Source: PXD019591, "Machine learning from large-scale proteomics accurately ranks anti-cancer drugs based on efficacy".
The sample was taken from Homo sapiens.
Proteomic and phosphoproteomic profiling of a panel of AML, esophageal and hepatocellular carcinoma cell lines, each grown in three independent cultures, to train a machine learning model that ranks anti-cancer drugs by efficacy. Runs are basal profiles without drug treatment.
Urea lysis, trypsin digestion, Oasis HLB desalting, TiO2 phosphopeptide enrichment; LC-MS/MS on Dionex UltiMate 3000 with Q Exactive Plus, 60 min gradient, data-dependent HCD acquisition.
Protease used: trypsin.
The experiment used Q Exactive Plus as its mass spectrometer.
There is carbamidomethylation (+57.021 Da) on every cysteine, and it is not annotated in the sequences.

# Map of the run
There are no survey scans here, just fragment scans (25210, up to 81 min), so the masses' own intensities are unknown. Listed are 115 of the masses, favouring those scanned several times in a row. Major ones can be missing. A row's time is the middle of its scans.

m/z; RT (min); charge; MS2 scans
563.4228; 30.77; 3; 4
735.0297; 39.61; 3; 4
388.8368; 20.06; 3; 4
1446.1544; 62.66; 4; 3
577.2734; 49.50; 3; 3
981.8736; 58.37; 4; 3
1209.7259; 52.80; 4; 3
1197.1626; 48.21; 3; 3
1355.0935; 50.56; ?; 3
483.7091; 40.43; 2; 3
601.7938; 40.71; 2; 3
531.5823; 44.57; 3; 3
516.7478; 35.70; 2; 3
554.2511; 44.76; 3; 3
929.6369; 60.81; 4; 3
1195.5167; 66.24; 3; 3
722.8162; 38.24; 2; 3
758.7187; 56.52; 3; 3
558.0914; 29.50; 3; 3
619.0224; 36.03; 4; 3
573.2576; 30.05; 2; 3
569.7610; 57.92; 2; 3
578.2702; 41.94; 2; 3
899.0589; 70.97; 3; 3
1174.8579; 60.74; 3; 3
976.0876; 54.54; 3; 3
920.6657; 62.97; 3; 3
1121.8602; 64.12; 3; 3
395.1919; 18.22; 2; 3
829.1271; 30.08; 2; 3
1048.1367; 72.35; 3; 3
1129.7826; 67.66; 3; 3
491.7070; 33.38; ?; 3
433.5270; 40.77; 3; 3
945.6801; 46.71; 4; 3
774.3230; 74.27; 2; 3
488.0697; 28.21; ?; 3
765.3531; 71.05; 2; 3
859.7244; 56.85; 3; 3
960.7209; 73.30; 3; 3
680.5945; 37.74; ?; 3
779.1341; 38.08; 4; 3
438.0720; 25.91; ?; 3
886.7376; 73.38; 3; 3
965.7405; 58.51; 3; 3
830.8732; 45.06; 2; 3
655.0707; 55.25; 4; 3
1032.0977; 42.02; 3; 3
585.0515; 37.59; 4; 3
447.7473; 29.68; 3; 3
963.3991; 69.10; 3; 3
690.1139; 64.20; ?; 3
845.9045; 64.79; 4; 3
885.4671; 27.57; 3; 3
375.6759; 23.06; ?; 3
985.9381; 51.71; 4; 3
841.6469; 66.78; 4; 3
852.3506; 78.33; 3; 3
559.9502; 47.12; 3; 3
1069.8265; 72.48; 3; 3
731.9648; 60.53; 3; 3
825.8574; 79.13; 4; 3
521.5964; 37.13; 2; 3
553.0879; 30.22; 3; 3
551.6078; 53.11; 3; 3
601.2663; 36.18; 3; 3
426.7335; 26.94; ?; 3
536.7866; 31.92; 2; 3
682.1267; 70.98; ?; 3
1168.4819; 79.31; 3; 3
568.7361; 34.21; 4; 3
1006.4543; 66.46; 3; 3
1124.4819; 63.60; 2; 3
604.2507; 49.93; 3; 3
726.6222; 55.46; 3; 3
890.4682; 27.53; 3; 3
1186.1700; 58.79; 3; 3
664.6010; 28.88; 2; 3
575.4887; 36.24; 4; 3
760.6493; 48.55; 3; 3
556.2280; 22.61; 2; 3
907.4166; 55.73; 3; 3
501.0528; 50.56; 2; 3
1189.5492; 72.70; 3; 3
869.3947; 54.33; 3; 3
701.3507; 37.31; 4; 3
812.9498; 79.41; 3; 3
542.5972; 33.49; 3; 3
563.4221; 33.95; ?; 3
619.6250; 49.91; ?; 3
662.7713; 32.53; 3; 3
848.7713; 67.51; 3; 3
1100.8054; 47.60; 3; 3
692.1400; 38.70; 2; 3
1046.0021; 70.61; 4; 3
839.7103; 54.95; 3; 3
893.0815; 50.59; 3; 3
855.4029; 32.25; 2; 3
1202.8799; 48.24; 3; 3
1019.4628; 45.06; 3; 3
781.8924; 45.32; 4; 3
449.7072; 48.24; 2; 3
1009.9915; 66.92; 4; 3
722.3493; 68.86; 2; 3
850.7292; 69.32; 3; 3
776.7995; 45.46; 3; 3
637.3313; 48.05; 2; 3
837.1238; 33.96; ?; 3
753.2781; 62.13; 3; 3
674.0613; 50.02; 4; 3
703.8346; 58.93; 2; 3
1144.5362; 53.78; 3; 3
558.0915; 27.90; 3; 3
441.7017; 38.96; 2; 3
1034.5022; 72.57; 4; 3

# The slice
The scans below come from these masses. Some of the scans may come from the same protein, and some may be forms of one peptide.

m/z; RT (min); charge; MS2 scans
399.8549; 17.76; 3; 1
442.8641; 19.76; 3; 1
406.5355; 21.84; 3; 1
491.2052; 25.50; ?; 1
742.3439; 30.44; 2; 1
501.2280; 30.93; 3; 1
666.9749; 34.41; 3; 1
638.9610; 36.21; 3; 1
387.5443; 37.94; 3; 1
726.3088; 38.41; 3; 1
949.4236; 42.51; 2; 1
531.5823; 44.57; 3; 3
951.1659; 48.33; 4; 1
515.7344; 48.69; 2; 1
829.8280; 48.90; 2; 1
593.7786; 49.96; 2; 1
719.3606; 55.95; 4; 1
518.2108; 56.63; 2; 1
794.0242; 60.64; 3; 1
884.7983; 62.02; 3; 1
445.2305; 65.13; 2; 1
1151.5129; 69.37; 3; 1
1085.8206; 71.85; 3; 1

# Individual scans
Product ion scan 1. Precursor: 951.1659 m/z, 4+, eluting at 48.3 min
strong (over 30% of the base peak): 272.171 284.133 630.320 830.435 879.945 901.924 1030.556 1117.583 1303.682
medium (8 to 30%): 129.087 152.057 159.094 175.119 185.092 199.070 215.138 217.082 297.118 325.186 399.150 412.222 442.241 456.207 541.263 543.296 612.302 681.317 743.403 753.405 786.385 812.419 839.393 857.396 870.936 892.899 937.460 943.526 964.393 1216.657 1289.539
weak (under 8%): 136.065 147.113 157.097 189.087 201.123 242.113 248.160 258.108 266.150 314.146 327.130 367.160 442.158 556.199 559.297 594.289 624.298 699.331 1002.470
Likeliest peptide: SPVQEASSATDTDTNS[Phospho]QEDPADTASVSSLSLSTGHTK 0.55 / SPVQEASSATDTDT[Phospho]NSQEDPADTASVSSLSLSTGHTK 0.20 / SPVQEASSATDT[Phospho]DTNSQEDPADTASVSSLSLSTGHTK 0.15
From: Protein FAM91A1 (FAM91A1, Q658Y4)
Fragment matches, taking the likeliest candidate: 1117.583 (y11); 879.945 (y18^2); 830.435 (y8); 1303.682 (y13); 630.320 (y6); 1030.556 (y10); 612.302 (b6); 937.460 (y19^2); 943.526 (y9); 743.403 (y7); 1216.657 (y12); 541.263 (b5); 870.936 (y18-18^2); 857.396 (b9); 839.393 (b9-18); 199.070 (internal-TD-18); 217.082 (internal-TD); 412.222 (b4); 1289.539 (b13); 185.092 (b2); 325.186 (internal-PVQ); 456.207 (internal-PADTA); 442.241 (y4); 812.419 (y8-18); 681.317 (b7-18); 399.150 (internal-DPAD); 559.297 (y11^2); 594.289 (b6-18); 699.331 (b7); 258.108 (internal-QE); 201.123 (internal-SL); 189.087 (internal-ST); 248.160 (y2); 157.097 (a2); 266.150 (b3-18); 147.113 (y1)

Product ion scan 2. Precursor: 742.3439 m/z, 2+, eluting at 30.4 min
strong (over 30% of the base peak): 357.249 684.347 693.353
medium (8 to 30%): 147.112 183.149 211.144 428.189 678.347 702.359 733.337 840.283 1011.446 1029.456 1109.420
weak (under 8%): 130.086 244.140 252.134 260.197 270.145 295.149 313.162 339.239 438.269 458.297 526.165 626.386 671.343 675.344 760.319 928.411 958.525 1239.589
Likeliest peptide: RSS[Phospho]DTSGSPATPLK 0.80 / RS[Phospho]SDTSGSPATPLK 0.15
From: Amyloid beta A4 precursor protein-binding family B member 1-interacting protein (APBB1IP, Q7Z5R6)
Fragment matches, taking the likeliest candidate: 693.353 (prec-98^2); 357.249 (y3); 147.112 (y1); 1029.456 (b11-98); 1109.420 (b11-18); 733.337 (prec-18^2); 840.283 (b8-18); 183.149 (internal-PL-28); 428.189 (b4-98); 211.144 (internal-PL); 760.319 (b8-98); 130.086 (y1-17); 958.525 (y10); 1239.589 (b13-98); 260.197 (y2); 928.411 (b10-98); 626.386 (y6); 244.140 (b2); 458.297 (y4); 313.162 (b3-98); 526.165 (b4); 270.145 (internal-PAT); 252.134 (internal-PAT-18); 339.239 (y3-18)

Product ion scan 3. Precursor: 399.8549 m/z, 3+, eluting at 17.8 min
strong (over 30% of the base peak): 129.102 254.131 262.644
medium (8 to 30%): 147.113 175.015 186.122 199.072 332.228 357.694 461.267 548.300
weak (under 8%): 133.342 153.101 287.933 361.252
Likeliest peptide: KAEGS[Phospho]PSEGKK 0.95
From: Ribosome-binding protein 1 (RRBP1, Q9P2E9)
Fragment matches: 129.102 (y1-18); 548.300 (y5); 332.228 (y3); 461.267 (y4); 147.113 (y1); 357.694 (y7-98^2)

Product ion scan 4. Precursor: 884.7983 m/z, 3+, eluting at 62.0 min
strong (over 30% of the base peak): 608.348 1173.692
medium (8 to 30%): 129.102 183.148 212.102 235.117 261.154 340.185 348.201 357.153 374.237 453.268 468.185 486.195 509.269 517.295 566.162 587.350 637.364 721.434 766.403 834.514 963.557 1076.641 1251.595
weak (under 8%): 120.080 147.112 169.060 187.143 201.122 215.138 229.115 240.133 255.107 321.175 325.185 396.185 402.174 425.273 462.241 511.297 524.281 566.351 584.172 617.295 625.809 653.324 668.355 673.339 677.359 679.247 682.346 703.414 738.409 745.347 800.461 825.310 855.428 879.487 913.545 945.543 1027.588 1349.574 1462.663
Likeliest peptide: QGS[Phospho]FTIEKPSPNIPIELIPHINK 0.70 / QGSFTIEKPS[Phospho]PNIPIELIPHINK 0.15 / QGSFT[Phospho]IEKPSPNIPIELIPHINK 0.10
From: Centrosomal protein of 170 kDa (CEP170, Q5SW79)
Fragment matches, taking the likeliest candidate: 608.348 (y5); 1173.692 (y10); 963.557 (y8); 235.117 (internal-PH); 587.350 (y10^2); 453.268 (internal-IPIE); 340.185 (internal-PIE); 1076.641 (y9); 212.102 (internal-PN); 721.434 (y6); 834.514 (y7); 261.154 (y2); 374.237 (y3); 509.269 (internal-PSPNI); 348.201 (internal-IPH); 129.102 (y1-18); 566.351 (internal-PIELI); 325.185 (internal-PNI); 120.080 (imm F); 584.172 (b5-17); 945.543 (y8-18); 1349.574 (b12-17); 511.297 (y4); 255.107 (b3-98); 462.241 (internal-PHIN); 1462.663 (b13-17); 825.310 (b7-18); 215.138 (internal-TI); 396.185 (internal-PSPN); 402.174 (b4-98); 187.143 (internal-TI-28); 745.347 (b7-98); 147.112 (y1); 169.060 (b2-17)

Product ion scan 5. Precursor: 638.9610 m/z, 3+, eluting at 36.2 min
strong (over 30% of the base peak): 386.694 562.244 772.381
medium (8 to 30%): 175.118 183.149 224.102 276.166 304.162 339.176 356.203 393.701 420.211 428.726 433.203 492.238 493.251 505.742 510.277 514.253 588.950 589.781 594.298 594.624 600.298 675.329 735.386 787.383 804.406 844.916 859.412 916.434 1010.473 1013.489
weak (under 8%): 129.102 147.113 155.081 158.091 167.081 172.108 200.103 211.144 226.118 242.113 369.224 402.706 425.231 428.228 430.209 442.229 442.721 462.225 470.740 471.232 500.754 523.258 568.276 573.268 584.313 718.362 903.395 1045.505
Likeliest peptide: QARPGPQS[Phospho]PGSPLEEER 0.99
From: Putative neutrophil cytosol factor 1B (NCF1B, A6NI72) (or a close relative)
Fragment matches: 772.381 (y6); 386.694 (y6^2); 562.244 (y4); 916.434 (y8); 859.412 (y7); 675.329 (y5); 1013.489 (y9); 493.251 (b5-17); 304.162 (y2); 804.406 (b8-98); 356.203 (b3); 735.386 (b7); 175.118 (y1); 183.149 (internal-PL-28); 433.203 (y3); 224.102 (internal-PGS-18); 510.277 (b5); 844.916 (y16-98^2); 339.176 (b3-17); 155.081 (internal-PG); 718.362 (b7-17); 523.258 (b11-98^2); 1045.505 (b11-98); 211.144 (internal-PL); 242.113 (internal-PGS); 402.706 (b8-98^2); 172.108 (a2); 430.209 (y7^2); 226.118 (internal-PQ); 158.091 (y1-17); 200.103 (b2)

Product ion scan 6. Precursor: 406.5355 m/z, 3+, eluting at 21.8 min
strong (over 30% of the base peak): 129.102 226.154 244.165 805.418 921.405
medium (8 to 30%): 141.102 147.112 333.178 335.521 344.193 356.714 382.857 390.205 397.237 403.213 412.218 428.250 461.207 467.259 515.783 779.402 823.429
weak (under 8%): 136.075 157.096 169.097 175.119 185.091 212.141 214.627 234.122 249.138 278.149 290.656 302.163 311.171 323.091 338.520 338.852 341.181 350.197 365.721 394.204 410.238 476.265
Likeliest peptide: APKPQTS[Phospho]PSPK 0.90 / APKPQT[Phospho]SPSPK 0.05
From: Adenylyl cyclase-associated protein 1 (CAP1, Q01518)
Fragment matches, taking the likeliest candidate: 129.102 (y1-18); 226.154 (y2-18); 244.165 (y2); 921.405 (y8); 428.250 (y4); 823.429 (y8-98); 382.857 (y10^3); 461.207 (y8^2); 147.112 (y1); 141.102 (a2); 412.218 (y8-98^2); 169.097 (b2); 410.238 (y4-18); 476.265 (y9-98^2); 249.138 (y5-98^2); 214.627 (y4^2); 157.096 (y3-18^2)

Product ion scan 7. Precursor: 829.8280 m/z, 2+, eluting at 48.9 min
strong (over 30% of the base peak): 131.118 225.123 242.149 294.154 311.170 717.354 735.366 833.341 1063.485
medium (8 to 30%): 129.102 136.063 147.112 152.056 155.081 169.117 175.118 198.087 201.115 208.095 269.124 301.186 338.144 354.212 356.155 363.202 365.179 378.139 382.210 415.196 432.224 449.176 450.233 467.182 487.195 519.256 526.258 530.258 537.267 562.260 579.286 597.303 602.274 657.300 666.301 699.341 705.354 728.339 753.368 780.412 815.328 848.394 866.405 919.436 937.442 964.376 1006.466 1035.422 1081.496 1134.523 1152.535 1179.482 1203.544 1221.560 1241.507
Likeliest peptide: LQS[Phospho]AGSAMPTSSS[Phospho]FK 0.75 / LQS[Phospho]AGSAMPTSS[Phospho]SFK 0.20
From: Centrosomal protein of 170 kDa (CEP170, Q5SW79)
Fragment matches, taking the likeliest candidate: 833.341 (y7); 735.366 (y7-98); 242.149 (b2); 311.170 (b3-98); 225.123 (b2-17); 129.102 (y1-18); 382.210 (b4-98); 728.339 (b8-98); 815.328 (y7-18); 1179.482 (y11); 1035.422 (y9); 964.376 (y8); 1081.496 (y11-98); 597.303 (b7-98); 866.405 (y8-98); 147.112 (y1); 937.442 (y9-98); 1152.535 (y12-98); 363.202 (y3-98); 450.233 (y4-98); 537.267 (y5-98); 526.258 (b6-98)

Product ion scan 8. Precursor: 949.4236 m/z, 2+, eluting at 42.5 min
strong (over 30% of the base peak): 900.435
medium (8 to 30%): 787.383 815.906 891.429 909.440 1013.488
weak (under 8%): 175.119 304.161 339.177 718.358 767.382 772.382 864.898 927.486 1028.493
Relative to scan 5, this peptide measures about 17.03 Da lighter. Recurring here: scan 5's y1, y2, y6 and y9. Moved by the same mass: that scan's b3 to 339.177, b7 to 718.358.
Likeliest peptide: [Gln->pyro-Glu]-QARPGPQS[Phospho]PGSPLEEER 0.90
From: Putative neutrophil cytosol factor 1B (NCF1B, A6NI72) (or a close relative)
Fragment matches: 900.435 (prec-98^2); 787.383 (b8-98); 1013.488 (y9); 339.177 (b3); 772.382 (y6); 304.161 (y2); 175.119 (y1); 718.358 (b7); 1028.493 (b11-98)

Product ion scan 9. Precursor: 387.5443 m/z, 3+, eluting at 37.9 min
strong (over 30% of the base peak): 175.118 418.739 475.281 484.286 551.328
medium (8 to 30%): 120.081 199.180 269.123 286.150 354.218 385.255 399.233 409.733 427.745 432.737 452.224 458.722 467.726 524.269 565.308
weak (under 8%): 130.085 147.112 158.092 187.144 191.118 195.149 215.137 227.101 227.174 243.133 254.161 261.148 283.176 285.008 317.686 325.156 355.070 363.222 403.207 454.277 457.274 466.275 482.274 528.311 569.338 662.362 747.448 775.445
Likeliest peptide: LLERPS[Phospho]PIR 0.99
From: RNA-binding protein 15 (RBM15, Q96T37)
Fragment matches: 475.281 (y8-98^2); 418.739 (y7-98^2); 551.328 (y5-98); 175.118 (y1); 385.255 (y3); 199.180 (a2); 354.218 (y6-98^2); 524.269 (y8^2); 467.726 (y7^2); 399.233 (internal-LER); 286.150 (internal-ER); 458.722 (y7-18^2); 454.277 (y4-98); 775.445 (b7-98); 158.092 (y1-17); 403.207 (y6^2); 215.137 (internal-LE-28); 227.174 (b2); 325.156 (y5^2); 254.161 (internal-RP); 243.133 (internal-LE)

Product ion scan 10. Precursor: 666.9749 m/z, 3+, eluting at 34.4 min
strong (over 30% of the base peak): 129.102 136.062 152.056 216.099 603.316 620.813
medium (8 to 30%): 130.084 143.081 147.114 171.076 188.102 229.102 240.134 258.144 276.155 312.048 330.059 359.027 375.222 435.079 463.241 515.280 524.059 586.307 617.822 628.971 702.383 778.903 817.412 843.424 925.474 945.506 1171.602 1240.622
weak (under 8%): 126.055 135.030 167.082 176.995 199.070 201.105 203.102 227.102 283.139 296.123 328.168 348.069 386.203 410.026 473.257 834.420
Likeliest peptide: NTETSKS[Phospho]PEKDVPMVEK 0.98
From: AP-3 complex subunit delta-1 (AP3D1, O14617)
Fragment matches: 603.316 (y5); 129.102 (y1-18); 620.813 (y11-98^2); 216.099 (b2); 188.102 (a2); 778.903 (y14-98^2); 817.412 (y7); 1171.602 (y10); 843.424 (y15-98^2); 147.114 (y1); 258.144 (y2-18); 586.307 (y10^2); 702.383 (y6); 276.155 (y2); 945.506 (y8); 1240.622 (y11-98); 130.084 (y1-17); 229.102 (internal-PM); 375.222 (y3); 473.257 (y8^2); 199.070 (b2-17); 227.102 (internal-PE); 328.168 (internal-VPM); 201.105 (internal-PM-28)

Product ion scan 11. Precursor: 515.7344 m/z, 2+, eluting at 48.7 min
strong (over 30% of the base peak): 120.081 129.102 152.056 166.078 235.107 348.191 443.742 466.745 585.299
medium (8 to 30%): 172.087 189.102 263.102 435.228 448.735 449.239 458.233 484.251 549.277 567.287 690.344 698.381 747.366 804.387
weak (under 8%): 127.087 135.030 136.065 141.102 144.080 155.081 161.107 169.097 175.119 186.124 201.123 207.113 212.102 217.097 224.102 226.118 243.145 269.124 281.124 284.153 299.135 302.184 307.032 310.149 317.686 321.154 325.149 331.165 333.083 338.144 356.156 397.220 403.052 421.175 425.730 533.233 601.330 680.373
Likeliest peptide: KGGPGSTLS[Phospho]F 0.99
From: Telomerase RNA component interacting RNase (TRIR, Q9BQ61)
Fragment matches: 466.745 (prec-98^2); 235.107 (y2-98); 348.191 (y3-98); 120.081 (imm F); 585.299 (b7); 567.287 (b7-18); 449.239 (y4-98); 690.344 (y7-98); 698.381 (b8); 484.251 (b6); 804.387 (y9-98); 747.366 (y8-98); 397.220 (b5); 680.373 (b8-18); 186.124 (b2); 169.097 (b2-17); 269.124 (internal-GGPG); 243.145 (b3); 212.102 (internal-GGP); 155.081 (internal-GP); 333.083 (y2); 284.153 (b7-18^2); 226.118 (b3-17); 299.135 (internal-GPGS); 127.087 (internal-GP-28)

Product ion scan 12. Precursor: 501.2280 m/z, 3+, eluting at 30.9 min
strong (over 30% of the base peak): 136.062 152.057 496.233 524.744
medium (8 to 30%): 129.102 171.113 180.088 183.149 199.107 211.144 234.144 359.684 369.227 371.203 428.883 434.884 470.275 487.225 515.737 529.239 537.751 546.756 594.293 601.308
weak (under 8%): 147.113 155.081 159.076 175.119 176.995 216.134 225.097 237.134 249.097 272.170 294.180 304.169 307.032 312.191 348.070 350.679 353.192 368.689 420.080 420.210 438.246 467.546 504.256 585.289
Likeliest peptide: TPLTS[Phospho]ADEHVHSK 0.95
From: Centrosomal protein of 170 kDa (CEP170, Q5SW79)
Fragment matches: 496.233 (y9-98^2); 171.113 (a2); 129.102 (y1-18); 546.756 (y10-98^2); 234.144 (y2); 359.684 (y6-18^2); 371.203 (y3); 199.107 (b2); 470.275 (y4); 467.546 (y12^3); 216.134 (y2-18); 147.113 (y1); 353.192 (y3-18); 368.689 (y6^2); 312.191 (b3); 304.169 (y5^2); 294.180 (b3-18)

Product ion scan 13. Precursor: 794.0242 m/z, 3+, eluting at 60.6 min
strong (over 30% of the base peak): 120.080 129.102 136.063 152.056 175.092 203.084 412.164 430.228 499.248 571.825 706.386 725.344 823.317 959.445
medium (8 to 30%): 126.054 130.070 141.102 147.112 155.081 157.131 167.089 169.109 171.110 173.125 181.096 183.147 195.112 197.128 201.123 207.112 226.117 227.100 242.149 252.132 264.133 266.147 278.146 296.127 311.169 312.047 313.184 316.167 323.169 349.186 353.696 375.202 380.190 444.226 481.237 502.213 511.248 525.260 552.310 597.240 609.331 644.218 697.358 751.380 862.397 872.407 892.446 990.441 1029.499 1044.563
Likeliest peptide: MAIQVDKFNFESFPES[Phospho]PGEK 0.99
From: Trafficking protein particle complex subunit 9 (TRAPPC9, Q96Q05)
Fragment matches: 725.344 (y7-98); 120.080 (imm F); 430.228 (y4); 203.084 (b2); 823.317 (y7); 129.102 (y1-18); 175.092 (a2); 412.164 (y7^2); 959.445 (y9-98); 499.248 (y5-98); 242.149 (internal-IQ); 316.167 (b3); 155.081 (internal-PG); 872.407 (y8-98); 130.070 (y2-17^2); 167.089 (y3^2); 313.184 (internal-AIQ); 444.226 (b4); 147.112 (y1); 227.100 (internal-PE)

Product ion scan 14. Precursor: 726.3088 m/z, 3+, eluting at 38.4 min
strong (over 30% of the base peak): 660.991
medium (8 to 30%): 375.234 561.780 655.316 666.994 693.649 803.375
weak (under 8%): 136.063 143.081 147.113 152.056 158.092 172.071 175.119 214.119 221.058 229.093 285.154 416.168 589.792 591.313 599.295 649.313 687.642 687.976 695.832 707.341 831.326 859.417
Likeliest peptide: NAHS[Phospho]RLES[Phospho]YRPDTDLSR 0.65 / NAHS[Phospho]RLESY[Phospho]RPDTDLSR 0.10 / NAHSRLES[Phospho]Y[Phospho]RPDTDLSR 0.05
From: Cyclin-Y (CCNY, Q8ND76), if the peptide is right
Fragment matches, taking the likeliest candidate: 693.649 (prec-98^3); 561.780 (y9^2); 375.234 (y3); 591.313 (y5); 175.119 (y1); 158.092 (a2)

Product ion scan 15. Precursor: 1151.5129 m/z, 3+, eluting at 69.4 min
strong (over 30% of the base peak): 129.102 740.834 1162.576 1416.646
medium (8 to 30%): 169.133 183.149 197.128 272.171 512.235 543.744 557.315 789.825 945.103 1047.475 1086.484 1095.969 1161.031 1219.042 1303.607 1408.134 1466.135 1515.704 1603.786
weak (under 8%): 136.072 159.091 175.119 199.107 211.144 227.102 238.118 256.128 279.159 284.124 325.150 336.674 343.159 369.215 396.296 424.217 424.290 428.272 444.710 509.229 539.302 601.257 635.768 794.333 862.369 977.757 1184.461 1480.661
Likeliest peptide: KVPVPEGLDLDAWINEPLS[Phospho]DS[Phospho]ESEDERPR 0.85
From: AP-3 complex subunit delta-1 (AP3D1, O14617)
Fragment matches: 1466.135 (y25-98^2); 557.315 (y4); 789.825 (y13-98^2); 543.744 (y9-98^2); 272.171 (y2); 1086.484 (y9-98); 512.235 (internal-PEGLD); 428.272 (y3); 175.119 (y1); 279.159 (y4^2); 1184.461 (y9); 444.710 (y7^2); 601.257 (y10-98^2); 159.091 (imm W); 284.124 (internal-PEG); 336.674 (y5^2); 424.290 (b4); 396.296 (a4); 539.302 (y4-18); 509.229 (y8^2); 211.144 (b2-17)

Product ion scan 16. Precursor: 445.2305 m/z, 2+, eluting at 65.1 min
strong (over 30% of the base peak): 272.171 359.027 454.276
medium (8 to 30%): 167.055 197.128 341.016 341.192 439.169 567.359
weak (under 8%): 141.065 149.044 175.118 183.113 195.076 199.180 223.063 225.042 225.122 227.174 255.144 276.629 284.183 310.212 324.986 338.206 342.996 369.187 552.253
Likeliest peptide: [Gln->pyro-Glu]-QLLS[Phospho]IPR 0.85 / [Gln->pyro-Glu]-QLLIS[Phospho]PR 0.10
From: Striated muscle preferentially expressed protein kinase (SPEG, Q15772)
Fragment matches, taking the likeliest candidate: 454.276 (y4-98); 272.171 (y2); 567.359 (y5-98); 197.128 (a2); 552.253 (y4); 175.118 (y1); 310.212 (a3); 199.180 (internal-LL-28); 225.122 (b2); 338.206 (b3); 276.629 (y4^2); 284.183 (y5-98^2); 255.144 (y2-17); 227.174 (internal-LL)

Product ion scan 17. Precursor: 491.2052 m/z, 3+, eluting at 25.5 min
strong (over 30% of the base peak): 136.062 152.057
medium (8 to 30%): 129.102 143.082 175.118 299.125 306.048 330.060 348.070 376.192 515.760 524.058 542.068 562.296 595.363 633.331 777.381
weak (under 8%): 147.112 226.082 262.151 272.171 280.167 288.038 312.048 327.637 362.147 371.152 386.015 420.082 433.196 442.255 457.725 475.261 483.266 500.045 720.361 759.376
Likeliest peptide: S[Phospho]MTSAHGSASVNSR 0.50 / SMTS[Phospho]AHGSASVNSR 0.25 / SMT[Phospho]SAHGSASVNSR 0.20
From: Centrosomal protein of 170 kDa (CEP170, Q5SW79)
Fragment matches, taking the likeliest candidate: 562.296 (y5); 777.381 (y8); 376.192 (y3); 633.331 (y6); 175.118 (y1); 299.125 (b6-98^2); 457.725 (y9^2); 720.361 (y7); 371.152 (b8-98^2); 475.261 (y4); 327.637 (b7-98^2); 262.151 (y2); 759.376 (y8-18)

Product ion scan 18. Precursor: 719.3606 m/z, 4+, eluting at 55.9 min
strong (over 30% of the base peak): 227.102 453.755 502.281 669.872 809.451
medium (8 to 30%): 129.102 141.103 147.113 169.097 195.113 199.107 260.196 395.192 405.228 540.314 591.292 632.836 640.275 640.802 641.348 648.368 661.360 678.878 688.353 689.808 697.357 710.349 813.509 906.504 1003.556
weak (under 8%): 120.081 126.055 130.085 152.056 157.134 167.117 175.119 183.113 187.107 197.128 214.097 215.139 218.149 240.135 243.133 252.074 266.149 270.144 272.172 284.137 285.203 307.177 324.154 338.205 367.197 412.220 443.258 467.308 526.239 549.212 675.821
Likeliest peptide: RKT[Phospho]VS[Phospho]FSAIEVVPAPEPPPATPPQAK 0.35 / RKT[Phospho]VSFS[Phospho]AIEVVPAPEPPPATPPQAK 0.35 / RKTVS[Phospho]FS[Phospho]AIEVVPAPEPPPATPPQAK 0.20
From: Histone-lysine N-methyltransferase SETD1A (SETD1A, O15047)
Fragment matches, taking the likeliest candidate: 502.281 (y10^2); 453.755 (y9^2); 809.451 (y8); 227.102 (internal-PE); 1003.556 (y10); 540.314 (y5); 906.504 (y9); 591.292 (b10-98^2); 405.228 (y8^2); 640.275 (b10^2); 395.192 (internal-PAPE); 169.097 (internal-PA); 689.808 (b11^2); 147.113 (y1); 129.102 (y1-18); 199.107 (internal-TP); 141.103 (internal-PA-28); 195.113 (internal-PP); 467.308 (b4-98); 367.197 (internal-PPAT); 266.149 (internal-PAP); 120.081 (imm F); 130.085 (y1-17); 324.154 (internal-PEP); 443.258 (y4); 197.128 (internal-VP); 243.133 (internal-IE); 167.117 (internal-PP-28); 215.139 (internal-IE-28); 218.149 (y2); 285.203 (b2); 270.144 (internal-PAT)

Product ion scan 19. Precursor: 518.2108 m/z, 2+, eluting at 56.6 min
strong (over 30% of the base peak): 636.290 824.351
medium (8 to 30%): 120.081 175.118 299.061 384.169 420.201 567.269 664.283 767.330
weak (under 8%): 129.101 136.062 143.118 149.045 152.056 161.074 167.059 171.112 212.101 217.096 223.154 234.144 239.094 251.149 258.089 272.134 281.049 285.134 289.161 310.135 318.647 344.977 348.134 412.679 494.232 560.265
Likeliest peptide: LGMS[Phospho]FMNR 0.99
From: Leucyl-cystinyl aminopeptidase (LNPEP, Q9UIQ6)
Fragment matches: 824.351 (y7-98); 636.290 (y5-98); 767.330 (y6-98); 567.269 (y4); 420.201 (y3); 120.081 (imm F); 175.118 (y1); 384.169 (y6-98^2); 289.161 (y2); 318.647 (y5-98^2); 171.112 (b2); 412.679 (y7-98^2); 143.118 (a2); 272.134 (y2-17)

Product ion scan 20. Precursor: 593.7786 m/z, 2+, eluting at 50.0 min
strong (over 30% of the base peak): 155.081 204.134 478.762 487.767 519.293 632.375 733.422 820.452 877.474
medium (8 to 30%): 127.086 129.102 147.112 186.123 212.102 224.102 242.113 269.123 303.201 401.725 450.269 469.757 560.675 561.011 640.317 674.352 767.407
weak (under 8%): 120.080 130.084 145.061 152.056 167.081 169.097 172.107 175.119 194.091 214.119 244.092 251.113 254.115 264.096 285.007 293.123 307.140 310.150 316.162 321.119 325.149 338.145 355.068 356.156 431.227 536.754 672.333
Likeliest peptide: GGPGSTLS[Phospho]FVGK 0.98
From: Telomerase RNA component interacting RNase (TRIR, Q9BQ61)
Fragment matches: 487.767 (y10-98^2); 877.474 (y9-98); 820.452 (y8-98); 204.134 (y2); 733.422 (y7-98); 632.375 (y6-98); 519.293 (y5-98); 155.081 (internal-GP); 129.102 (y1-18); 303.201 (y3); 269.123 (b4); 127.086 (internal-GP-28); 224.102 (internal-PGS-18); 450.269 (y4); 212.102 (b3); 186.123 (y2-18); 242.113 (internal-PGS); 147.112 (y1); 536.754 (y10^2); 120.080 (imm F); 338.145 (b5-18); 130.084 (y1-17); 356.156 (b5); 251.113 (b4-18); 145.061 (internal-GS); 194.091 (b3-18)

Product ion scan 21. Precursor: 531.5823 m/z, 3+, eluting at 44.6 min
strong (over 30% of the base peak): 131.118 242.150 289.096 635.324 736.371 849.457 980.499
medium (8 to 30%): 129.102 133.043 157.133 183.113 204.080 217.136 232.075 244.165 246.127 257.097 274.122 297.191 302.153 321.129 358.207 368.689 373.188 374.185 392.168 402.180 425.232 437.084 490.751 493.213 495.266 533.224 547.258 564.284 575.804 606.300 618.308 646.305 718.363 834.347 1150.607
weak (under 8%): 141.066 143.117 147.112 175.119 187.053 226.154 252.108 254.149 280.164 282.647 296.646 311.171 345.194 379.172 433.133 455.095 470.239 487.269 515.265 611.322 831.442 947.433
Likeliest peptide: LCAGIMITAS[Phospho]HNPK 0.99
From: Phosphopentomutase (PGM2, Q96G03)
Fragment matches: 736.371 (y7-98); 849.457 (y8-98); 980.499 (y9-98); 289.096 (internal-CAG); 635.324 (y6-98); 242.150 (internal-AGI); 274.122 (b2); 373.188 (internal-AGIM); 244.165 (y2); 402.180 (b4); 495.266 (y4); 834.347 (y7); 204.080 (internal-CA-28); 358.207 (y3); 490.751 (y9-98^2); 232.075 (internal-CA); 302.153 (internal-GIM); 575.804 (y11-98^2); 368.689 (y7-98^2); 564.284 (y5-98); 1150.607 (y11-98); 374.185 (a4); 646.305 (b6); 618.308 (a6); 246.127 (a2); 133.043 (imm C(cam)); 129.102 (y1-18); 425.232 (y8-98^2); 252.108 (internal-HN); 515.265 (b5); 487.269 (a5); 947.433 (y8); 611.322 (y12-98^2); 226.154 (y2-18); 147.112 (y1); 282.647 (y5-98^2)

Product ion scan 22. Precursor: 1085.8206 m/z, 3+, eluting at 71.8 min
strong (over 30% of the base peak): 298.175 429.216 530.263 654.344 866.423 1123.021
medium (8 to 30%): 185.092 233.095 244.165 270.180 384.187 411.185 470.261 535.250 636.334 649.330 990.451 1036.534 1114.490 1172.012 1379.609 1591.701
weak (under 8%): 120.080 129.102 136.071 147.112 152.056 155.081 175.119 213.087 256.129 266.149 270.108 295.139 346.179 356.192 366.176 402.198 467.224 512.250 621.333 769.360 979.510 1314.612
Likeliest peptide: [Acetyl]-AALMTPGTGAPPAPGDFSGEGS[Phospho]QGLPDPSPEPK 0.65 / [Acetyl]-AALMTPGTGAPPAPGDFS[Phospho]GEGSQGLPDPSPEPK 0.25
From: Thymidine phosphorylase (TYMP, P19971)
Fragment matches, taking the likeliest candidate: 654.344 (y6); 298.175 (b3); 1123.021 (y23-98^2); 866.423 (y8); 429.216 (b4); 530.263 (b5); 244.165 (y2); 270.180 (a3); 470.261 (y4); 185.092 (b2); 636.334 (y6-18); 384.187 (internal-PGTGA); 233.095 (internal-MT); 535.250 (internal-PPAPGD); 1172.012 (y23^2); 990.451 (y20-98^2); 1036.534 (y10); 411.185 (internal-PSPE); 1314.612 (y28-98^2); 266.149 (internal-APP); 346.179 (internal-LMT); 129.102 (y1-18); 270.108 (internal-PGD); 979.510 (y9); 512.250 (b5-18); 120.080 (imm F); 155.081 (internal-PG); 256.129 (internal-TPG); 213.087 (internal-PD); 147.112 (y1)

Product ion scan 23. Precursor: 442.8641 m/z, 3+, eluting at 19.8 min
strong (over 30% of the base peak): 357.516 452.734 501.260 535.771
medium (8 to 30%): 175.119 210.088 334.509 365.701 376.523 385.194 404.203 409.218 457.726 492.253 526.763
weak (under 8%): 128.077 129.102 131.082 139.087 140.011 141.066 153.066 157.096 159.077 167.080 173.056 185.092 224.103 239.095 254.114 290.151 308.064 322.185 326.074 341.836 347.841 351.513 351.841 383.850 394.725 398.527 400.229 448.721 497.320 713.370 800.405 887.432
Likeliest peptide: GTS[Phospho]PSSSSRPQR 0.99
From: Nuclear pore complex protein Nup93 (NUP93, Q8N1F7)
Fragment matches: 501.260 (y9^2); 535.771 (y10-98^2); 452.734 (y8^2); 409.218 (y7^2); 492.253 (y9-18^2); 334.509 (y9^3); 365.701 (y6^2); 175.119 (y1); 185.092 (internal-PS); 400.229 (y3); 131.082 (a2); 159.077 (b2); 800.405 (y7-17); 887.432 (y8-17); 167.080 (internal-PS-18); 322.185 (y5^2); 713.370 (y6-17); 308.064 (b3-18); 157.096 (internal-PS-28); 141.066 (b2-18); 326.074 (b3)

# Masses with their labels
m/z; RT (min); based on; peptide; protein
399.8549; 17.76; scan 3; KAEGS[Phospho]PSEGKK; RRBP1
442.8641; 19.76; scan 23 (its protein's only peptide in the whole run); GTS[Phospho]PSSSSRPQR; NUP93 (rests on one peptide)
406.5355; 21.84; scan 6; APKPQTS[Phospho]PSPK (site uncertain); CAP1
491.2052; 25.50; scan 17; S[Phospho]MTSAHGSASVNSR (site uncertain); CEP170
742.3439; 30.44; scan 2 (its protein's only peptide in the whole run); RSS[Phospho]DTSGSPATPLK (site uncertain); APBB1IP (rests on one peptide)
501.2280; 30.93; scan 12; TPLTS[Phospho]ADEHVHSK; CEP170
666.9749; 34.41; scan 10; NTETSKS[Phospho]PEKDVPMVEK; AP3D1
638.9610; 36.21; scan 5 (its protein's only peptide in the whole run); QARPGPQS[Phospho]PGSPLEEER; NCF1B (or a close relative) (rests on one peptide)
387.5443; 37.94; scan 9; LLERPS[Phospho]PIR; RBM15
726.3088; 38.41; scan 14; NAHS[Phospho]RLES[Phospho]YRPDTDLSR (uncertain); CCNY, if the peptide is right
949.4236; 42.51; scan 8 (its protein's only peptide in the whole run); [Gln->pyro-Glu]-QARPGPQS[Phospho]PGSPLEEER; NCF1B (or a close relative) (rests on one peptide)
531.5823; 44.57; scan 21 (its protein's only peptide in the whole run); LCAGIMITAS[Phospho]HNPK; PGM2 (rests on one peptide)
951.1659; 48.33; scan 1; SPVQEASSATDTDTNS[Phospho]QEDPADTASVSSLSLSTGHTK (site uncertain); FAM91A1
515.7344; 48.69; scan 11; KGGPGSTLS[Phospho]F; TRIR
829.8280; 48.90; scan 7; LQS[Phospho]AGSAMPTSSS[Phospho]FK (site uncertain); CEP170
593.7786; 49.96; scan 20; GGPGSTLS[Phospho]FVGK; TRIR
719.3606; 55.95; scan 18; RKT[Phospho]VS[Phospho]FSAIEVVPAPEPPPATPPQAK (site uncertain); SETD1A
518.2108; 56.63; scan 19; LGMS[Phospho]FMNR; LNPEP
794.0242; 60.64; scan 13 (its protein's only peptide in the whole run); MAIQVDKFNFESFPES[Phospho]PGEK; TRAPPC9 (rests on one peptide)
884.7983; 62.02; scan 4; QGS[Phospho]FTIEKPSPNIPIELIPHINK (site uncertain); CEP170
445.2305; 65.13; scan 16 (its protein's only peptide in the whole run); [Gln->pyro-Glu]-QLLS[Phospho]IPR; SPEG (rests on one peptide)
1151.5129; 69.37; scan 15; KVPVPEGLDLDAWINEPLS[Phospho]DS[Phospho]ESEDERPR; AP3D1
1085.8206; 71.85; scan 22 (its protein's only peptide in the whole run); [Acetyl]-AALMTPGTGAPPAPGDFSGEGS[Phospho]QGLPDPSPEPK (site uncertain); TYMP (rests on one peptide)

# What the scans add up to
- Scans 4, 7, 12 and 17: 4 peptides of Centrosomal protein of 170 kDa (CEP170, Q5SW79). These scans cover residues 836-858, 1055-1067, 1216-1229 and 1268-1282 of its 1584 residues.
- Scans 10 and 15: 2 peptides of AP-3 complex subunit delta-1 (AP3D1, O14617). These scans cover residues 614-642 and 823-839 of its 1153 residues.
- Scans 11 and 20: 2 peptides of Telomerase RNA component interacting RNase (TRIR, Q9BQ61). These scans cover residues 106-118 of its 176 residues.